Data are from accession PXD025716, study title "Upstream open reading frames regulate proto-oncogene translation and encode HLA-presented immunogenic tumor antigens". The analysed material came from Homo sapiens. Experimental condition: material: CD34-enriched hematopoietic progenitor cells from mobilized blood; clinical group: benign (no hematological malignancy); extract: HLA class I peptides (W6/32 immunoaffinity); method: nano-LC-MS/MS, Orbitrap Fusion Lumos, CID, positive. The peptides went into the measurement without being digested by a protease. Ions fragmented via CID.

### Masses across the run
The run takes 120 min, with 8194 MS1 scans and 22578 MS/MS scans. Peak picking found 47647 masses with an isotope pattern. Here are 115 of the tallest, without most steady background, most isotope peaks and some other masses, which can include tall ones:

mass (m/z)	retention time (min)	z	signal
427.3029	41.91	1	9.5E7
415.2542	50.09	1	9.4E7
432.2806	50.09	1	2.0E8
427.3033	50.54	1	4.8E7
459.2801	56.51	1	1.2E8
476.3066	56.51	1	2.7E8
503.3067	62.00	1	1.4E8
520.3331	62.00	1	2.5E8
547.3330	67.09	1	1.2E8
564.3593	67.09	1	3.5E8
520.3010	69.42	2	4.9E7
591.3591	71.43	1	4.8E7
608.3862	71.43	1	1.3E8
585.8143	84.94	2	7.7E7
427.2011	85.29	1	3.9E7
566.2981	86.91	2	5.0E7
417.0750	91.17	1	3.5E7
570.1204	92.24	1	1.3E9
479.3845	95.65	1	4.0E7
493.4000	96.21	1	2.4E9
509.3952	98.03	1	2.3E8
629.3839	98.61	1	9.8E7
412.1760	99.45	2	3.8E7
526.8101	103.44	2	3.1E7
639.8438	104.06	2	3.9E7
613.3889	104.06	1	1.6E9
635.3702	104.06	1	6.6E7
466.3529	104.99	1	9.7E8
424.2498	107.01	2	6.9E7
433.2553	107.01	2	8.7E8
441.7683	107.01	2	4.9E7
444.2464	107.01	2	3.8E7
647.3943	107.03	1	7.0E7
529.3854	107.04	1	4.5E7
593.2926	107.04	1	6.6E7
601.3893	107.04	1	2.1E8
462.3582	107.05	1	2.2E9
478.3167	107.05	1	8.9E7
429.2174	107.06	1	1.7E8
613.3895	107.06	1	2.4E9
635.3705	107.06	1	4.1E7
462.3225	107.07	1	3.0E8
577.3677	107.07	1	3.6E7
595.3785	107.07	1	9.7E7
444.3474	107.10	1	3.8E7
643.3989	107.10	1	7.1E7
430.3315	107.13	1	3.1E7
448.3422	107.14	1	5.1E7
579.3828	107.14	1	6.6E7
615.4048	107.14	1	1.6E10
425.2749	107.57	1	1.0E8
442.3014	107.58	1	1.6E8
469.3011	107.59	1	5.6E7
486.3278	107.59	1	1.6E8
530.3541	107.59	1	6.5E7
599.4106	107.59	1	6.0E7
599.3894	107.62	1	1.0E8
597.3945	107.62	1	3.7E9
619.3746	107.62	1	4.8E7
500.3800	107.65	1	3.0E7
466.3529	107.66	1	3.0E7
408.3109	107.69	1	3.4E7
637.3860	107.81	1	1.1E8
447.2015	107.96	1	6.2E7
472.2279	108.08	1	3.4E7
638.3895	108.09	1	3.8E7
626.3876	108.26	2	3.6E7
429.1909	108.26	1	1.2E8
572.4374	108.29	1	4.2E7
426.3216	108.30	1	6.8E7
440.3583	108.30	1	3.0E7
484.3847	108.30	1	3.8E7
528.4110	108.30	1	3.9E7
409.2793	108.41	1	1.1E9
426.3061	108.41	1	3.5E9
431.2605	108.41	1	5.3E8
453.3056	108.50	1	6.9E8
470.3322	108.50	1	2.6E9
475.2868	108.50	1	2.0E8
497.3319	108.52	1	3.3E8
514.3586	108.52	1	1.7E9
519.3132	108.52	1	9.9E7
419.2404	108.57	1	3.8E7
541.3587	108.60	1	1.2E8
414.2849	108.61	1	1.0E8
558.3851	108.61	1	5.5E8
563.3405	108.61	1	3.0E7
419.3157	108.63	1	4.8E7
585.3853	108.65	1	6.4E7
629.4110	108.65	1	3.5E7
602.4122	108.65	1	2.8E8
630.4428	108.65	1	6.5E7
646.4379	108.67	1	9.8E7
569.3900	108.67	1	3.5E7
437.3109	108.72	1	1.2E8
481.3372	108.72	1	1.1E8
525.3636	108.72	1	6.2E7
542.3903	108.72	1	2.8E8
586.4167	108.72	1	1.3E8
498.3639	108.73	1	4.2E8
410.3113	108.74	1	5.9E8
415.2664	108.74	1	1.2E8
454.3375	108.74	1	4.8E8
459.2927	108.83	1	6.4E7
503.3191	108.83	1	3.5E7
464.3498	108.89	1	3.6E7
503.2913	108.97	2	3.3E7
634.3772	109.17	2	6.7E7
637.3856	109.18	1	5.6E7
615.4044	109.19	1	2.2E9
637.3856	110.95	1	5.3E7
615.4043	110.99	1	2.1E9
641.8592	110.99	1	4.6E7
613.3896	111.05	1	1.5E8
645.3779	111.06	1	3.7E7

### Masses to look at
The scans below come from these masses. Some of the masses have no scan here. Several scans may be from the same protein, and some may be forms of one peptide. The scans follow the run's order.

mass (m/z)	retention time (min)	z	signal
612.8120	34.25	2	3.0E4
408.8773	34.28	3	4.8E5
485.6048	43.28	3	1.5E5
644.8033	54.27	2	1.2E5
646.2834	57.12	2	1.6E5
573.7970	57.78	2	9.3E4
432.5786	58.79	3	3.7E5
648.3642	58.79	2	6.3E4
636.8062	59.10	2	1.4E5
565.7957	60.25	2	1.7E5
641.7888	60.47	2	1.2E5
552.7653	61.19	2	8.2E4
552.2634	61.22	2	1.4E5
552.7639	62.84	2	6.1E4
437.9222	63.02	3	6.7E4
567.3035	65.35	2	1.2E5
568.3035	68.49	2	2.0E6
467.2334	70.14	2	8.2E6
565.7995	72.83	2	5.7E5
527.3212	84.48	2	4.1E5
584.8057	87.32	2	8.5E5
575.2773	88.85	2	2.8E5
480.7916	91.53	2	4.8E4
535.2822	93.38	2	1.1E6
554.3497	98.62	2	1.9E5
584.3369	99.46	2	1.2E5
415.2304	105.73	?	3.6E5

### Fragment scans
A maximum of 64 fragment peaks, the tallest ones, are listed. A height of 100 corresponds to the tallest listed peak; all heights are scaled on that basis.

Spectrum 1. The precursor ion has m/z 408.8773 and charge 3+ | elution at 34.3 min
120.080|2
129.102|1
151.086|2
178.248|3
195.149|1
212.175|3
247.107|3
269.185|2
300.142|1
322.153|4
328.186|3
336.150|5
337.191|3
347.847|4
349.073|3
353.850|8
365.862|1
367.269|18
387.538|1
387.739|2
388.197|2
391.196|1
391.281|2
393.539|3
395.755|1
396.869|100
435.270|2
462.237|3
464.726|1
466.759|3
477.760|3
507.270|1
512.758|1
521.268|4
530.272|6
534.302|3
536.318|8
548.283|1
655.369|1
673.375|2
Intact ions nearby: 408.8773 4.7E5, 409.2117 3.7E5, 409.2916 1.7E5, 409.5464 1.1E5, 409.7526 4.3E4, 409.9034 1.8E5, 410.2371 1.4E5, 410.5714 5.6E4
Putative peptide: EYMKHTRLF
Assignment confidence: near certain
Also possible: none in contention
Source protein: Protein flightless-1 homolog (FLII, Q13045)
Labelled peaks: immonium F 120.080; y5-H2O²⁺ 328.186; b5-H2O²⁺ 336.150; y5²⁺ 337.191; y8³⁺ 365.862; y3 435.270; b7-H2O²⁺ 464.726; y7²⁺ 466.759; b8-H2O²⁺ 521.268; b8²⁺ 530.272; y4 536.318; y5-H2O 655.369; y5 673.375

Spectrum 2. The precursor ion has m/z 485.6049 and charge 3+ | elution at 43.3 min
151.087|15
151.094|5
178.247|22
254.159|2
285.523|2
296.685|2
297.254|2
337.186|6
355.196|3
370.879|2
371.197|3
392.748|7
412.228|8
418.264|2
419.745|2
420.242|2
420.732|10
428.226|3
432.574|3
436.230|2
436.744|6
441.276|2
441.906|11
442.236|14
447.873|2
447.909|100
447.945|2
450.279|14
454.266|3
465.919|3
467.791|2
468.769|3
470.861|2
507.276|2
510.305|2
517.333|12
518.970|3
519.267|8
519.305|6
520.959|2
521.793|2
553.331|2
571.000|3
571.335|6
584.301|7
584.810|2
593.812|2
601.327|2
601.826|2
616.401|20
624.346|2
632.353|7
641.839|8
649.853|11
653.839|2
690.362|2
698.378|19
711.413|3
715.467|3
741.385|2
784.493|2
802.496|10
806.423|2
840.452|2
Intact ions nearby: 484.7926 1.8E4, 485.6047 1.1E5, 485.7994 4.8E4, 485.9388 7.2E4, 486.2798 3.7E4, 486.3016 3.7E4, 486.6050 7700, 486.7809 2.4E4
Putative peptide: RPRNLGELCQRL
Assignment confidence: very likely
Also possible: none in contention
Source protein: Prenylated Rab acceptor protein 1 (RABAC1, Q9UI14)
Labelled peaks: b2 254.159; b7²⁺ 412.228; b8²⁺ 468.769; b4-NH3 507.276; y4 519.267; b10²⁺ 584.301; y10²⁺ 601.327; y10²⁺ 13C 601.826; y5 632.353; y11²⁺ 649.853; b11-NH3²⁺ 653.839; b7-NH3 806.423

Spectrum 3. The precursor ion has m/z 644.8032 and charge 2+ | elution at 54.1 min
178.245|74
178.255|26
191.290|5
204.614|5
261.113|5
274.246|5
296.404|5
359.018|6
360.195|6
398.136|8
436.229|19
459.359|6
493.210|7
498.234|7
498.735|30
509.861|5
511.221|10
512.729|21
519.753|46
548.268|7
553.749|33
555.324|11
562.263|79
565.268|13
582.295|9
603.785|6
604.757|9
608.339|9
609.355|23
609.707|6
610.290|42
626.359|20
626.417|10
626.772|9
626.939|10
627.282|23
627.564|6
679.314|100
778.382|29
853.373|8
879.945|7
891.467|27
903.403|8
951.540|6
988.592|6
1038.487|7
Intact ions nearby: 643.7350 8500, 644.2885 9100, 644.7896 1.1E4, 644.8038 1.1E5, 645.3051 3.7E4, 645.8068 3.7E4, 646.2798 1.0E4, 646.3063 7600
Putative peptide: SYM[Oxidation]LVNENRF
Assignment confidence: near certain
Also possible: none in contention
Source protein: Protein LDOC1 (LDOC1, O95751)
Labelled peaks: int M[Oxidation]LV 360.195; b3 398.136; y3 436.229; b4-H2O 493.210; b4 511.221; y8²⁺ 519.753; b9-NH3²⁺ 553.749; b9²⁺ 562.263; y4 565.268; a5 582.295; b5 610.290; y5 679.314; y6 778.382; b7 853.373; y7 891.467

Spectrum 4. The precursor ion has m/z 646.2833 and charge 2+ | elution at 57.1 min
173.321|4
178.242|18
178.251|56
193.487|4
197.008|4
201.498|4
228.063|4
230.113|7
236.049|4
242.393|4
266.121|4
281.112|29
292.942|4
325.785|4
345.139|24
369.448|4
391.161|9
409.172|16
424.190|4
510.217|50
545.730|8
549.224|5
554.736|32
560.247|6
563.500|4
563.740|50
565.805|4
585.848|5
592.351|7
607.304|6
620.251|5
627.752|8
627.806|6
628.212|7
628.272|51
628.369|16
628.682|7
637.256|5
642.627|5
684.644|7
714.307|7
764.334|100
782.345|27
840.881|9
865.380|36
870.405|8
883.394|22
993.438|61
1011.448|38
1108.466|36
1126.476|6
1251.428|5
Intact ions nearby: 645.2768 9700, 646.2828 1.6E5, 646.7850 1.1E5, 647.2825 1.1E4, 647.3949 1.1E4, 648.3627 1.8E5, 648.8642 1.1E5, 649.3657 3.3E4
Putative peptide: EEYRGFTQDF
Assignment confidence: near certain
Also possible: none in contention
Source protein: U4/U6.U5 tri-snRNP-associated protein 1 (SART1, O43290)
Labelled peaks: int TQ 230.113; y2 281.112; int TQD 345.139; y3-H2O 391.161; y3 409.172; y4 510.217; b9-H2O²⁺ 554.736; b4-H2O 560.247; b9²⁺ 563.740; y6 714.307; b6-H2O 764.334; b6 782.345; b7-H2O 865.380; y7 870.405; b7 883.394; b8-H2O 993.438; b8 1011.448; b9-H2O 1108.466; b9 1126.476

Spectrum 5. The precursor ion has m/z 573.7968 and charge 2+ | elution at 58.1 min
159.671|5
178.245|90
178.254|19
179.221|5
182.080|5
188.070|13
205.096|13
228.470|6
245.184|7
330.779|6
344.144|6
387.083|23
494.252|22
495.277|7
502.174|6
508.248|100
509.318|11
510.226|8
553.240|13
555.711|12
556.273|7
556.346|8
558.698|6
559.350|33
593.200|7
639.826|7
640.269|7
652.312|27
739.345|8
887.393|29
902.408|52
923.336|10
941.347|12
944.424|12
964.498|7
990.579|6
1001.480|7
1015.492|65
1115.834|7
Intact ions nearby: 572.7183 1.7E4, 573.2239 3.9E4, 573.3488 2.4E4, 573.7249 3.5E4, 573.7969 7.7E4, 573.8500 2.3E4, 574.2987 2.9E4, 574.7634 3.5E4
Putative peptide: KYNM[Oxidation]VSYLL
Assignment confidence: near certain
Also possible: none in contention
Source protein: Glycerol-3-phosphate acyltransferase 3 (GPAT3, Q53EU6)
Labelled peaks: y2 245.184; y4 495.277; b8²⁺ 508.248; b4 553.240; b5 652.312; b6 739.345; b7 902.408; b8 1015.492

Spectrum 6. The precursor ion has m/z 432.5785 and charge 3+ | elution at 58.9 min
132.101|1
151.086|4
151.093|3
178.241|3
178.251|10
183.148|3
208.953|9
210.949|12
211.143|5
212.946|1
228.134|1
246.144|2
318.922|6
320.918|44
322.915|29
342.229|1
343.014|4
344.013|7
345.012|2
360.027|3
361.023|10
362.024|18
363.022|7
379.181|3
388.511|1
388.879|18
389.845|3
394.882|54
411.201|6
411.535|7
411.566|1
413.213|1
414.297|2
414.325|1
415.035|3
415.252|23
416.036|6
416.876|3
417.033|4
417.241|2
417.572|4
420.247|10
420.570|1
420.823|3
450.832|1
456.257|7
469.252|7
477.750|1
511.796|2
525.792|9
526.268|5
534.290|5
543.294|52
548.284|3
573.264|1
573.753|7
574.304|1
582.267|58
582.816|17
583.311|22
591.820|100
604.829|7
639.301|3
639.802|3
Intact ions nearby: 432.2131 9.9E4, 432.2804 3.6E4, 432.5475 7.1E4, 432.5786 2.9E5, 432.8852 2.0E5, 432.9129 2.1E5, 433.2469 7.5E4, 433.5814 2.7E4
Putative peptide: LPSAQRFHINL
Assignment confidence: near certain
Also possible: none in contention
Source protein: Galectin-9B (LGALS9B, Q3B8N2) (or a close relative)
Labelled peaks: y1 132.101; a2 183.148; b2 211.143; y2-H2O 228.134; y2 246.144; y10³⁺ 394.882; b8²⁺ 469.252; b9²⁺ 525.792; y9-H2O²⁺ 534.290; y9²⁺ 543.294; b10-NH3²⁺ 574.304; b10²⁺ 582.816; y10-NH3²⁺ 583.311; y10²⁺ 591.820

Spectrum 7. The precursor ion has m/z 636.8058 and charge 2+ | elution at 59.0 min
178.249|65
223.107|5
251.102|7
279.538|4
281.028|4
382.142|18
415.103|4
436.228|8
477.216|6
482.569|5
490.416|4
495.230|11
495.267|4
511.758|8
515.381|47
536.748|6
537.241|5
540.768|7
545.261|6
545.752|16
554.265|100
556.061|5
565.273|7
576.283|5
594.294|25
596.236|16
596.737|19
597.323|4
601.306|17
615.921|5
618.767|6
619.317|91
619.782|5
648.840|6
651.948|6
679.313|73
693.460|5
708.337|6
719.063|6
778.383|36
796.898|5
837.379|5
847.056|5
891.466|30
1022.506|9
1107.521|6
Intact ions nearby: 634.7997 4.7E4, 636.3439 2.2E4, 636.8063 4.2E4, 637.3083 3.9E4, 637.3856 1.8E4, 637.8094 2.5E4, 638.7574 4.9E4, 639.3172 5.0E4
Against scan 3, this peptide measures about 15.99 Da lighter. Shared peaks include scan 3's y3, y4, y5, y6 and y7. Shifted by that mass, divided by the ion's charge: scan 3's b3 to 382.142, b4 to 495.230, b5 to 594.294, b7 to 837.379, b9²⁺ to 554.265.
Putative peptide: SYMLVNENRF
Assignment confidence: near certain
Also possible: none in contention
Source protein: Protein LDOC1 (LDOC1, O95751)
Labelled peaks: a2 223.107; b2 251.102; b3 382.142; y3 436.228; b4-H2O 477.216; b4 495.230; y8²⁺ 511.758; b9-H2O²⁺ 545.261; b9-NH3²⁺ 545.752; b9²⁺ 554.265; y4 565.273; b5-H2O 576.283; b5 594.294; y5 679.313; b6 708.337; y6 778.383; b7 837.379; y7 891.466; y8 1022.506; b9 1107.521

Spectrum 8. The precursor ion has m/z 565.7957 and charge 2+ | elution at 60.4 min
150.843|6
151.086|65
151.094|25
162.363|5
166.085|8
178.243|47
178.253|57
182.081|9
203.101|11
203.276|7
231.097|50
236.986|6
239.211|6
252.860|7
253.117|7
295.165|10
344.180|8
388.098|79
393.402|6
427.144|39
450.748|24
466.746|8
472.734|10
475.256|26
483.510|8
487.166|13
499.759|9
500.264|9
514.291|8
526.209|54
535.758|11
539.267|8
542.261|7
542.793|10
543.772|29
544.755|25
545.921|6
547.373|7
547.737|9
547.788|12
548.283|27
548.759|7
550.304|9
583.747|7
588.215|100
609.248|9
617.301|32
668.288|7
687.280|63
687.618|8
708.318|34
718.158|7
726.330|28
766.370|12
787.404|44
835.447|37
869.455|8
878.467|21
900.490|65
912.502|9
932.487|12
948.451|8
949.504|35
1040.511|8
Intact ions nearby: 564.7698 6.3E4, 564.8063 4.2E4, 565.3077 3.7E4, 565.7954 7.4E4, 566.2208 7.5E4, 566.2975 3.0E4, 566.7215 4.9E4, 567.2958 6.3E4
Putative peptide: TEIGIHLNAY
Assignment confidence: near certain
Also possible: none in contention
Source protein: Interferon-induced GTP-binding protein Mx2 (MX2, P20592)
Labelled peaks: y1 182.081; a2 203.101; b2 231.097; y2 253.117; b3 344.180; y8²⁺ 450.748; b9-NH3²⁺ 466.746; b9²⁺ 475.256; y5 617.301; y7 787.404; b8 878.467; y8 900.490; b9-NH3 932.487; b9 949.504

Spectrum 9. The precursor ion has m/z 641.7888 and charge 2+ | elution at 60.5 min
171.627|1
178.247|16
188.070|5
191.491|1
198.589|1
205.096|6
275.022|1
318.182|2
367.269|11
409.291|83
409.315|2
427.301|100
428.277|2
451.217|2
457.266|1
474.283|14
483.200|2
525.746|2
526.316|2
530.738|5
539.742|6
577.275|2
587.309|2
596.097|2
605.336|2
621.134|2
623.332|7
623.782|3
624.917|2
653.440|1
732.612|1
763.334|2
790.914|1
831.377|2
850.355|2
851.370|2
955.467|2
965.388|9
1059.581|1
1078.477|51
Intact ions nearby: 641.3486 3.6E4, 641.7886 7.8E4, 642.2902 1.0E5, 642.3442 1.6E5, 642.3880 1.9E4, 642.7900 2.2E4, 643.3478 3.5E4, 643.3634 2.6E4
Putative peptide: REFGSADSDLW
Assignment confidence: near certain
Also possible: none in contention
Source protein: U3 small nucleolar RNA-associated protein 6 homolog (UTP6, Q9NYH9)
Labelled peaks: y1 205.096; y2 318.182; b9²⁺ 483.200; b10-H2O²⁺ 530.738; b10²⁺ 539.742; b5 577.275; b7 763.334; b8 850.355; b9 965.388; b10 1078.477

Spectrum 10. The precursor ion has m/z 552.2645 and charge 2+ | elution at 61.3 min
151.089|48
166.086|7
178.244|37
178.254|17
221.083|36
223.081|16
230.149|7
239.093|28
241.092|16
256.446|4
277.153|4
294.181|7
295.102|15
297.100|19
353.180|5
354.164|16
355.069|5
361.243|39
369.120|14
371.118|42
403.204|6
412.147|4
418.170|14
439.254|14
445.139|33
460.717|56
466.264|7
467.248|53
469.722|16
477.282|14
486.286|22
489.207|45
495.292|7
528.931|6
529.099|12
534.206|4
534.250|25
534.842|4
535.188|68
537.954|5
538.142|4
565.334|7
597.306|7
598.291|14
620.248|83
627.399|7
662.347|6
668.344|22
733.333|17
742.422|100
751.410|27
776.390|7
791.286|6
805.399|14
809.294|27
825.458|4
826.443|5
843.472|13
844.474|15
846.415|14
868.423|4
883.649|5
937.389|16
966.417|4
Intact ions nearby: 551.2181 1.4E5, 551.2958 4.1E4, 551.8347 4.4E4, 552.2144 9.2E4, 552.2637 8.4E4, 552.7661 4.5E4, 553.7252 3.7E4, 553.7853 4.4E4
Putative peptide: QELLMAHDF
Assignment confidence: near certain
Also possible: none in contention
Source protein: EH domain-containing protein 2 (EHD2, Q9NZN4)
Labelled peaks: y1 166.086; b3-H2O 353.180; b3-NH3 354.164; b7-H2O²⁺ 403.204; y3 418.170; b8-H2O²⁺ 460.717; b4-H2O 466.264; b4-NH3 467.248; b8²⁺ 469.722; y4 489.207; b5-H2O 597.306; b5-NH3 598.291; y5 620.248; b6-H2O 668.344; y6 733.333; b7-H2O 805.399; y7 846.415

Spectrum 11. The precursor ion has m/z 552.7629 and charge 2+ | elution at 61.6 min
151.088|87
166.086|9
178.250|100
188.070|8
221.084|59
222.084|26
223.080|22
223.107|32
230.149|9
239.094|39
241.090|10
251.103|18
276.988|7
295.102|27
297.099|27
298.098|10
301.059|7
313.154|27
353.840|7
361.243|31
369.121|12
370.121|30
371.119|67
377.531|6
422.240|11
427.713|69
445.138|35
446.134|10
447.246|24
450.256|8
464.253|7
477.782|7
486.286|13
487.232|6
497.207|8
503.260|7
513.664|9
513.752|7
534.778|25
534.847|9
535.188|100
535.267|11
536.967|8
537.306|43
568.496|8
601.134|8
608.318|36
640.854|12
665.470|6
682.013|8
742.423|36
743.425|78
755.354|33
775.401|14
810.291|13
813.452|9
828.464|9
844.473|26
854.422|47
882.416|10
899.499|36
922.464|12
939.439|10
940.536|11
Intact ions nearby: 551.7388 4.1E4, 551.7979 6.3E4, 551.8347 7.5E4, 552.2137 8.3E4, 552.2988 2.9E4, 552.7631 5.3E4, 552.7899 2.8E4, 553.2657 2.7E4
Putative peptide: SYVM[Oxidation]WKAGF
Assignment confidence: near certain
Also possible: none in contention
Source protein: Integrin alpha-4 (ITGA4, P13612)
Labelled peaks: y1 166.086; y2 223.107; b2 251.103; y4 422.240; y7²⁺ 427.713; b4 497.207; y5 608.318; y6 755.354; y7 854.422; b7 882.416; b8 939.439

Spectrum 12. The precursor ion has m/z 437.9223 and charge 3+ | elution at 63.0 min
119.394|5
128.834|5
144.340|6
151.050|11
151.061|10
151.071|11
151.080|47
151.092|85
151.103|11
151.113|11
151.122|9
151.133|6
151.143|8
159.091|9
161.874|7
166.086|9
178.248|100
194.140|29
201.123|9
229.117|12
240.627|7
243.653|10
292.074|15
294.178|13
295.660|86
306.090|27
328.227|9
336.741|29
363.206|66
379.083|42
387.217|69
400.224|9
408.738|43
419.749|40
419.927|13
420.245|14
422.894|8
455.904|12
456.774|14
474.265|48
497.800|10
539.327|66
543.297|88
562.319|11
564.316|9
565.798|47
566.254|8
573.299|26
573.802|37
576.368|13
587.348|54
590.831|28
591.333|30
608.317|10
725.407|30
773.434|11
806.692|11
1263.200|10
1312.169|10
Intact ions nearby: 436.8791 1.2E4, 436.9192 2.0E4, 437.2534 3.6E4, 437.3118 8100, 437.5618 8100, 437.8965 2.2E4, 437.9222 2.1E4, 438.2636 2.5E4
Putative peptide: RTLPAWIREGL
Assignment confidence: near certain
Also possible: none in contention
Source protein: Arginine/serine-rich protein PNISR (PNISR, Q8TF01)
Labelled peaks: immonium W 159.091; y5²⁺ 294.178; b6²⁺ 363.206; y6²⁺ 387.217; b7²⁺ 419.749; y4 474.265; b8²⁺ 497.800; b5 539.327; b9²⁺ 562.319; y5 587.348; b10²⁺ 590.831; b10²⁺ 13C 591.333; b6 725.407; y6 773.434

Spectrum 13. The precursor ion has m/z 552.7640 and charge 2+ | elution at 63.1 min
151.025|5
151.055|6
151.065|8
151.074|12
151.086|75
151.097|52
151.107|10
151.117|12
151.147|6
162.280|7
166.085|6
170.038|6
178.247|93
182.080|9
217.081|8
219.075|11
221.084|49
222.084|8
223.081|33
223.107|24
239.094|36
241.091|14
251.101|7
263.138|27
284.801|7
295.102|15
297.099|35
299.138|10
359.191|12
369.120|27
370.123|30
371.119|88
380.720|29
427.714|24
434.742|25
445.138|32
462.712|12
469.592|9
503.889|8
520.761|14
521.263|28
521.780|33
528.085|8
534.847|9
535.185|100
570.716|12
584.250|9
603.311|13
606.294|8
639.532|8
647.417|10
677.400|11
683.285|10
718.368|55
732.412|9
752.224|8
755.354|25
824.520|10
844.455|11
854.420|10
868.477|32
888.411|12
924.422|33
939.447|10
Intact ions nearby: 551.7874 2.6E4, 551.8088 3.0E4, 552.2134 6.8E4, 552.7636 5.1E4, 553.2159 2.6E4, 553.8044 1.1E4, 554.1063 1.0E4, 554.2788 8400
The same precursor as scan 11. Recurring here: that scan's b2, b8, y1, y2, y6, y7 and y7²⁺.
Putative peptide: SYVM[Oxidation]WKAGF
Assignment confidence: very likely
Also possible: none in contention
Source protein: Integrin alpha-4 (ITGA4, P13612)
Labelled peaks: y1 166.085; y2 223.107; b2 251.101; y7²⁺ 427.714; parent-CH4SO²⁺ 520.761; b5 683.285; y6 755.354; y7 854.420; b8 939.447

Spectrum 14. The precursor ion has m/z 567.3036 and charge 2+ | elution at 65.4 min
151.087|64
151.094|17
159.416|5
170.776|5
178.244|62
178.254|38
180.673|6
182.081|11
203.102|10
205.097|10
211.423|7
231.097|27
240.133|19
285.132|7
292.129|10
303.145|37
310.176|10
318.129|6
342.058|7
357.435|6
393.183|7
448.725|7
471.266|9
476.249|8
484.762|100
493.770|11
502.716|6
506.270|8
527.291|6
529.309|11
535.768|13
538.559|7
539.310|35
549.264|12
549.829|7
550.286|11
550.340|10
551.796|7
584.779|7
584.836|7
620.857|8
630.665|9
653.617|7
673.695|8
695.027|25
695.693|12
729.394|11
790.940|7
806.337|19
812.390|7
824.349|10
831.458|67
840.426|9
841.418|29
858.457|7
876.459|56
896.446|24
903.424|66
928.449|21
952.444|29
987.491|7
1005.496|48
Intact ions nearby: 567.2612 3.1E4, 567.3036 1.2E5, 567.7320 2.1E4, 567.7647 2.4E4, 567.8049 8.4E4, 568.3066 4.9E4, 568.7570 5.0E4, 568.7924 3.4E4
Putative peptide: KEFAEILHF
Assignment confidence: near certain
Also possible: none in contention
Source protein: CYFIP-related Rac1 interactor A (CYRIA, Q9H0Q0)
Labelled peaks: b2-H2O 240.133; y2-H2O 285.132; y2 303.145; b4 476.249; b8²⁺ 484.762; y4 529.309; y6 729.394; b7 831.458; y7-H2O 858.457; y7 876.459; y8-H2O 987.491; y8 1005.496

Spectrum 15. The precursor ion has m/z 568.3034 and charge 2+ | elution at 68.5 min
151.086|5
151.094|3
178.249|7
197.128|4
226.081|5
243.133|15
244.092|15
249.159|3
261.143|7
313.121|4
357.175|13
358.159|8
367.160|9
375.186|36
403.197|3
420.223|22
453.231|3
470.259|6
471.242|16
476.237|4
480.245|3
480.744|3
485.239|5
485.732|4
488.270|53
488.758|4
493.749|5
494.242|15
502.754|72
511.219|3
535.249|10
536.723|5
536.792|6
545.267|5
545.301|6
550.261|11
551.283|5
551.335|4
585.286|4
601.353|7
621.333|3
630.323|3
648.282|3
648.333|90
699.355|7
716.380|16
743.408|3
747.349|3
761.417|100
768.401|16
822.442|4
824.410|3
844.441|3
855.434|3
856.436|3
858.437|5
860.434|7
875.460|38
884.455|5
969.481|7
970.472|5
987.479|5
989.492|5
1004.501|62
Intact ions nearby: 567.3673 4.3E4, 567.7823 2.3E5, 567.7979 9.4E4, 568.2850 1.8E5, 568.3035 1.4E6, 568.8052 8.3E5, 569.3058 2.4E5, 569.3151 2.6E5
Putative peptide: KYQDILNEI
Assignment confidence: near certain
Also possible: none in contention
Source protein: Ras GTPase-activating-like protein IQGAP2 (IQGAP2, Q13576)
Labelled peaks: y2-H2O 243.133; int QD 244.092; y2 261.143; y3-H2O 357.175; y3-NH3 358.159; y3 375.186; b3-NH3 403.197; b3 420.223; y4-H2O 470.259; y4-NH3 471.242; y4 488.270; b8-H2O²⁺ 493.749; b8-NH3²⁺ 494.242; b8²⁺ 502.754; b4 535.249; y5 601.353; b5-H2O 630.323; b5 648.333; y6-NH3 699.355; y6 716.380; b6-H2O 743.408; b6 761.417; y7 844.441; b7-NH3 858.437; b7 875.460; b8-NH3 987.479; y8-H2O 989.492; b8 1004.501
Apparently also in the isolation window: SYTRLFSNF, charge 2, m/z 567.78; its peaks: y3 367.160; b5 621.333; b6 768.401; b7 855.434; y7 884.455; b8 969.481

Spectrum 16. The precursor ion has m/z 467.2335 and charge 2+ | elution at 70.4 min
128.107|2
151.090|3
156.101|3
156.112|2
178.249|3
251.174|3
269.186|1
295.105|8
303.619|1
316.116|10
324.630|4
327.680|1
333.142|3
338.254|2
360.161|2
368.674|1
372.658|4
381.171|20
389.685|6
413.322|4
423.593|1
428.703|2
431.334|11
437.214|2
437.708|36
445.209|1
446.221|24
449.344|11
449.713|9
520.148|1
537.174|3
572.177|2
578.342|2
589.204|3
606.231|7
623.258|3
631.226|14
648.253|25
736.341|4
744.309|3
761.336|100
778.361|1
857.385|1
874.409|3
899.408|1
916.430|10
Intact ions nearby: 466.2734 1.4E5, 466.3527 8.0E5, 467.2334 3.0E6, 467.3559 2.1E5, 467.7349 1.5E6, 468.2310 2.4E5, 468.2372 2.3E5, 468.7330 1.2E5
Putative peptide: unidentified

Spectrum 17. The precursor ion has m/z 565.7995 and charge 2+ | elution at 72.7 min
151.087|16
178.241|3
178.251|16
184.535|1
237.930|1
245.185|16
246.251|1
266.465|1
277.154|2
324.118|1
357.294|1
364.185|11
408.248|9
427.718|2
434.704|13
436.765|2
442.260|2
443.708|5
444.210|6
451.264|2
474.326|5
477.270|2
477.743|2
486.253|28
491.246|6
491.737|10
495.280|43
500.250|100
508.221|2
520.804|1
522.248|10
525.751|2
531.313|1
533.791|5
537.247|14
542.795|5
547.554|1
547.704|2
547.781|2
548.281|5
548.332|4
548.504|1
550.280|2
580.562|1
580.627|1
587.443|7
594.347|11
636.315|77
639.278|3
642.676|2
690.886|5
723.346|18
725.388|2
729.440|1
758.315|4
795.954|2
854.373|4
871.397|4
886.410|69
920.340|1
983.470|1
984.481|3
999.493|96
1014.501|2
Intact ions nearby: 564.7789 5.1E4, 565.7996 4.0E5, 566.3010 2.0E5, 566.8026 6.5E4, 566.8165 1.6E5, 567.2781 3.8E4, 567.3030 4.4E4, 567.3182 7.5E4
Against scan 5, the neutral mass is about 15.99 Da lighter. Shared peaks include that scan's y2 and y4. Shifted by that mass: scan 5's b4 to 537.247, b5 to 636.315, b6 to 723.346, b7 to 886.410, b8 to 999.493.
Putative peptide: KYNMVSYLL
Assignment confidence: near certain
Also possible: none in contention
Source protein: Glycerol-3-phosphate acyltransferase 3 (GPAT3, Q53EU6)
Labelled peaks: y2 245.185; int YL 277.154; int SYL 364.185; y3 408.248; b7-H2O²⁺ 434.704; b7²⁺ 443.708; y4-H2O 477.270; b8-H2O²⁺ 491.246; b8-NH3²⁺ 491.737; y4 495.280; b8²⁺ 500.250; int YNMV 508.221; b4 537.247; y5 594.347; b5 636.315; b6 723.346; y6 725.388; b7 886.410; y8-H2O 984.481; b8 999.493

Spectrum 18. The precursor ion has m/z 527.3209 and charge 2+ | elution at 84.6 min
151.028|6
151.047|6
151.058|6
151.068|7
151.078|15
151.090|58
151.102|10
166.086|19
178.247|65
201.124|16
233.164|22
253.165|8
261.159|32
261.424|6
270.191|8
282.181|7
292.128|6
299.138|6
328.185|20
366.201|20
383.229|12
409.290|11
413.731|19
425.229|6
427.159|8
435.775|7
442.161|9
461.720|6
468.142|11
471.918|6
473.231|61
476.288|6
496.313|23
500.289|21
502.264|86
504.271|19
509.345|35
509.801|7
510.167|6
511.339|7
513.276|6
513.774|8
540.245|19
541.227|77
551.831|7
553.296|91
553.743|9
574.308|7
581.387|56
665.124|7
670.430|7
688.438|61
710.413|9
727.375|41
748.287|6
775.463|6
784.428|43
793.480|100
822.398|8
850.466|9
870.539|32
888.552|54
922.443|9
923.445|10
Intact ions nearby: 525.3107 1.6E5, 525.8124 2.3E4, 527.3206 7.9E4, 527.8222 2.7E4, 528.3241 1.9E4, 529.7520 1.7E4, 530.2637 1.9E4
Putative peptide: IFSKIVSLF
Assignment confidence: near certain
Also possible: none in contention
Source protein: Eukaryotic translation initiation factor 2 subunit 3B (EIF2S3B, Q2VIR3) (or a close relative)
Labelled peaks: y1 166.086; a2 233.164; b2 261.159; y3 366.201; b8-H2O²⁺ 435.775; b4 476.288; b6-H2O 670.430; b6 688.438; b7 775.463; y7 793.480; b8-H2O 870.539; b8 888.552

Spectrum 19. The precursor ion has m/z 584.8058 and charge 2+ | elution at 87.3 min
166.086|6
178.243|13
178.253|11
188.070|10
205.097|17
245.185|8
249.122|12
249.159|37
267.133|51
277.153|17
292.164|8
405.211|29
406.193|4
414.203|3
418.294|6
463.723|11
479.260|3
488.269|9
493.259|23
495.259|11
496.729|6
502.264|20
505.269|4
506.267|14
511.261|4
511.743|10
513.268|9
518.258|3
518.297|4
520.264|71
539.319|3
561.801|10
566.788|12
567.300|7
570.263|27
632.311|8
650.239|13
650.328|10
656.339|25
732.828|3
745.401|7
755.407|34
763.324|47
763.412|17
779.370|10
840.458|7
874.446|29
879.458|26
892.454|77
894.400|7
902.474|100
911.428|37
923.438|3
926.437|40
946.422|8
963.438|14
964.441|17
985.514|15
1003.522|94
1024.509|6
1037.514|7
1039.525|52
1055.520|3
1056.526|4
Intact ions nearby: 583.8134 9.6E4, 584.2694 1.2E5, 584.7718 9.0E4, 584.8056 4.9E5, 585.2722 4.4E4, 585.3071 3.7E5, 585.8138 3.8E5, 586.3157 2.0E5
Putative peptide: LYELHVFTF
Assignment confidence: near certain
Also possible: none in contention
Source protein: RNA polymerase II subunit A C-terminal domain phosphatase (CTDP1, Q9Y5B0)
Labelled peaks: y1 166.086; y2-H2O 249.122; a2 249.159; y2 267.133; b2 277.153; b3 406.193; y3 414.203; int ELHV 479.260; b8-H2O²⁺ 493.259; y4-H2O 495.259; b8²⁺ 502.264; y4 513.268; y5-H2O 632.311; y5 650.328; b5 656.339; y6-H2O 745.401; b6 755.407; y6 763.412; y7-H2O 874.446; y7 892.454; b7 902.474; b8-H2O 985.514; b8 1003.522; y8-H2O 1037.514; y8 1055.520; y8 13C 1056.526

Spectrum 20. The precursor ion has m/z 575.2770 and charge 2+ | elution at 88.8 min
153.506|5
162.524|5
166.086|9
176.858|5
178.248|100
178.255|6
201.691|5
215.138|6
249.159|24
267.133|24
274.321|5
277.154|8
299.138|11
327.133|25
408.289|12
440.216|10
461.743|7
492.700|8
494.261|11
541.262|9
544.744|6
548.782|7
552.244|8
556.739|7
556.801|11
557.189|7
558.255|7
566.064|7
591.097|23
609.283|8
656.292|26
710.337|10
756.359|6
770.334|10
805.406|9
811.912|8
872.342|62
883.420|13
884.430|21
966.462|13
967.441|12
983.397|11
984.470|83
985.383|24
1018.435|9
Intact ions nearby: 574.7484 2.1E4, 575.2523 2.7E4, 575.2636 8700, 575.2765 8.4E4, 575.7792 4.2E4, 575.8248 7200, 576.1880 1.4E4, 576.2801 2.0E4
Putative peptide: YYLTDNLTF
Assignment confidence: near certain
Also possible: none in contention
Source protein: 1-phosphatidylinositol 4,5-bisphosphate phosphodiesterase gamma-2 (PLCG2, P16885)
Labelled peaks: y1 166.086; int LT 215.138; int YL-CO 249.159; y2 267.133; int YL 277.154; a2 299.138; b2 327.133; b3 440.216; y4 494.261; b4 541.262; y5 609.283; b5 656.292; y6 710.337; b6 770.334; y7-H2O 805.406; b7 883.420; b8-H2O 966.462; b8-NH3 967.441; b8 984.470

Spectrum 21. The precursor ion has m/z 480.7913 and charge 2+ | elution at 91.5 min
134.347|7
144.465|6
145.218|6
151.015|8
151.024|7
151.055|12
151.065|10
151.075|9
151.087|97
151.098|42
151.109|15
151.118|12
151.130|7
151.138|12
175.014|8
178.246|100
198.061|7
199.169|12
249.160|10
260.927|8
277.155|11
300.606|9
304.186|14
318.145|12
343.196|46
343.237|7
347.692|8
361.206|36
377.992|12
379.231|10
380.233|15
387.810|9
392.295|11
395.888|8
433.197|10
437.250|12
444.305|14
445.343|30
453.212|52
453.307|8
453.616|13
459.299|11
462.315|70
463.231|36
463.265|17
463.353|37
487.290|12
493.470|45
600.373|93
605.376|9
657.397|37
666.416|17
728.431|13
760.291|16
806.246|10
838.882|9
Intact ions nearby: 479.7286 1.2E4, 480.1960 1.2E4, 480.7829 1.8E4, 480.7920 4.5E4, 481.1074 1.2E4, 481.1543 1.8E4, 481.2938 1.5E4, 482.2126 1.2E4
Putative peptide: IYPLLGATL
Assignment confidence: near certain
Also possible: none in contention
Source protein: RNA N(6)-adenosine-methyltransferase METTL16 (METTL16, Q86W50)
Labelled peaks: a2 249.160; b2 277.155; y3 304.186; y4-H2O 343.196; y4 361.206; b4 487.290; b5 600.373; b6 657.397; y7-H2O 666.416; b7 728.431

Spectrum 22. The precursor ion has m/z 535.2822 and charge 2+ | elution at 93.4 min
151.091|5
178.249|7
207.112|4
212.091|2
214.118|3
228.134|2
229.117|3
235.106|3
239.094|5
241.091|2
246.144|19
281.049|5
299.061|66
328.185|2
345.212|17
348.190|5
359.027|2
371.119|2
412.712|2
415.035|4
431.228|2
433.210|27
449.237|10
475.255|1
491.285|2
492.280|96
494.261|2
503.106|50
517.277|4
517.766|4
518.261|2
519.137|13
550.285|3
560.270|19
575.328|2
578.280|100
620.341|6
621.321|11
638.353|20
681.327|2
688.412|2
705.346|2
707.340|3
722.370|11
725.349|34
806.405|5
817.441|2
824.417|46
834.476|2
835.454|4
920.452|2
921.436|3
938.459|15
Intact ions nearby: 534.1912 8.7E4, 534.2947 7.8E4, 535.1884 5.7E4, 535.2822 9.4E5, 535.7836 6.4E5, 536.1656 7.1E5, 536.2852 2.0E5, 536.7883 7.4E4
Putative peptide: AYITEFVNL
Assignment confidence: toss-up
Also possible: AYLTEFVNL [toss-up]
Source protein: Sodium channel protein type 8 subunit alpha (SCN8A, Q9UQD0) (or a close relative)
Labelled peaks, assuming the first: a2 207.112; int VN 214.118; y2-H2O 228.134; y2-NH3 229.117; b2 235.106; y2 246.144; y3-NH3 328.185; y3 345.212; b3 348.190; b4-H2O 431.228; b4 449.237; y4-NH3 475.255; y4 492.280; a5 550.285; b5-H2O 560.270; b5 578.280; y5 621.321; y6-NH3 705.346; b6-H2O 707.340; y6 722.370; b6 725.349; b7-H2O 806.405; y7-H2O 817.441; b7 824.417; y7 835.454; b8-H2O 920.452; b8-NH3 921.436; b8 938.459

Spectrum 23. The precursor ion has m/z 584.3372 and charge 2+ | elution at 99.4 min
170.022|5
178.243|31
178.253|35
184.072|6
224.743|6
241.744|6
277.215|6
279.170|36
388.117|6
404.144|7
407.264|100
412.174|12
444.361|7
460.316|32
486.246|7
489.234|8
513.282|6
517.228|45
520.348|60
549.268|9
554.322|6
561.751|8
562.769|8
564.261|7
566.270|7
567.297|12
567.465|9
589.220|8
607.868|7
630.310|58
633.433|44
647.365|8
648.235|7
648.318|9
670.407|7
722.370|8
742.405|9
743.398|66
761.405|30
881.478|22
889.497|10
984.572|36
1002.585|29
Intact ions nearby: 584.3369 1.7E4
Putative peptide: EEYLLLKLF
Assignment confidence: near certain
Also possible: none in contention
Source protein: Ras GTPase-activating-like protein IQGAP2 (IQGAP2, Q13576)
Labelled peaks: y2 279.170; b3-H2O 404.144; y3 407.264; b4-H2O 517.228; y4 520.348; b5-H2O 630.310; y5 633.433; b5 648.318; b6-H2O 743.398; b6 761.405; b7 889.497; b8-H2O 984.572; b8 1002.585

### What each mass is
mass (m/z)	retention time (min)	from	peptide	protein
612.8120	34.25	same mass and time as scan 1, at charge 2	EYMKHTRLF	FLII
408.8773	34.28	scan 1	EYMKHTRLF	FLII
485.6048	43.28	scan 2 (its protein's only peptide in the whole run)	RPRNLGELCQRL	RABAC1 (rests on one peptide)
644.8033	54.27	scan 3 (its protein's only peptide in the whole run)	SYM[Oxidation]LVNENRF	LDOC1 (rests on one peptide)
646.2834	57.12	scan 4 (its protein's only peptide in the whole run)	EEYRGFTQDF	SART1 (rests on one peptide)
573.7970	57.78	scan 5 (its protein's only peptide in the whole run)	KYNM[Oxidation]VSYLL	GPAT3 (rests on one peptide)
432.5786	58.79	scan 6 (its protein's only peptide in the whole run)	LPSAQRFHINL	LGALS9B (or a close relative) (rests on one peptide)
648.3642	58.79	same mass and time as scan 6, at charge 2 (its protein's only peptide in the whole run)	LPSAQRFHINL	LGALS9B (or a close relative) (rests on one peptide)
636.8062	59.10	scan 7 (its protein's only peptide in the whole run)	SYMLVNENRF	LDOC1 (rests on one peptide)
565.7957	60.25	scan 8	TEIGIHLNAY	MX2
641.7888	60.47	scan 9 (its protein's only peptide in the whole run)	REFGSADSDLW	UTP6 (rests on one peptide)
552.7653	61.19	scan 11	SYVM[Oxidation]WKAGF	ITGA4
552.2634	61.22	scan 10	QELLMAHDF	EHD2
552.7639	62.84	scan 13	SYVM[Oxidation]WKAGF	ITGA4
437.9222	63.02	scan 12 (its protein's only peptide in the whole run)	RTLPAWIREGL	PNISR (rests on one peptide)
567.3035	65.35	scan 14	KEFAEILHF	CYRIA
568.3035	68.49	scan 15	KYQDILNEI	IQGAP2
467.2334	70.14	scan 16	unknown	-
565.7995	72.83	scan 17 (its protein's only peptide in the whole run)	KYNMVSYLL	GPAT3 (rests on one peptide)
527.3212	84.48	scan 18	IFSKIVSLF	EIF2S3B (or a close relative)
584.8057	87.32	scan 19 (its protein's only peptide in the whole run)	LYELHVFTF	CTDP1 (rests on one peptide)
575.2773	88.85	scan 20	YYLTDNLTF	PLCG2
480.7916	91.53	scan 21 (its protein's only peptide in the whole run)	IYPLLGATL	METTL16 (rests on one peptide)
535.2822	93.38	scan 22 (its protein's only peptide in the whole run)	AYITEFVNL (I or L uncertain)	SCN8A (or a close relative) (rests on one peptide)
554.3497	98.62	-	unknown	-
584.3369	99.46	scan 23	EEYLLLKLF	IQGAP2
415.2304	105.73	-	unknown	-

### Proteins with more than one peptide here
- Scans 15 and 23: 2 peptides of Ras GTPase-activating-like protein IQGAP2 (IQGAP2, Q13576). These scans cover residues 931-939 and 1392-1400 of its 1575 residues.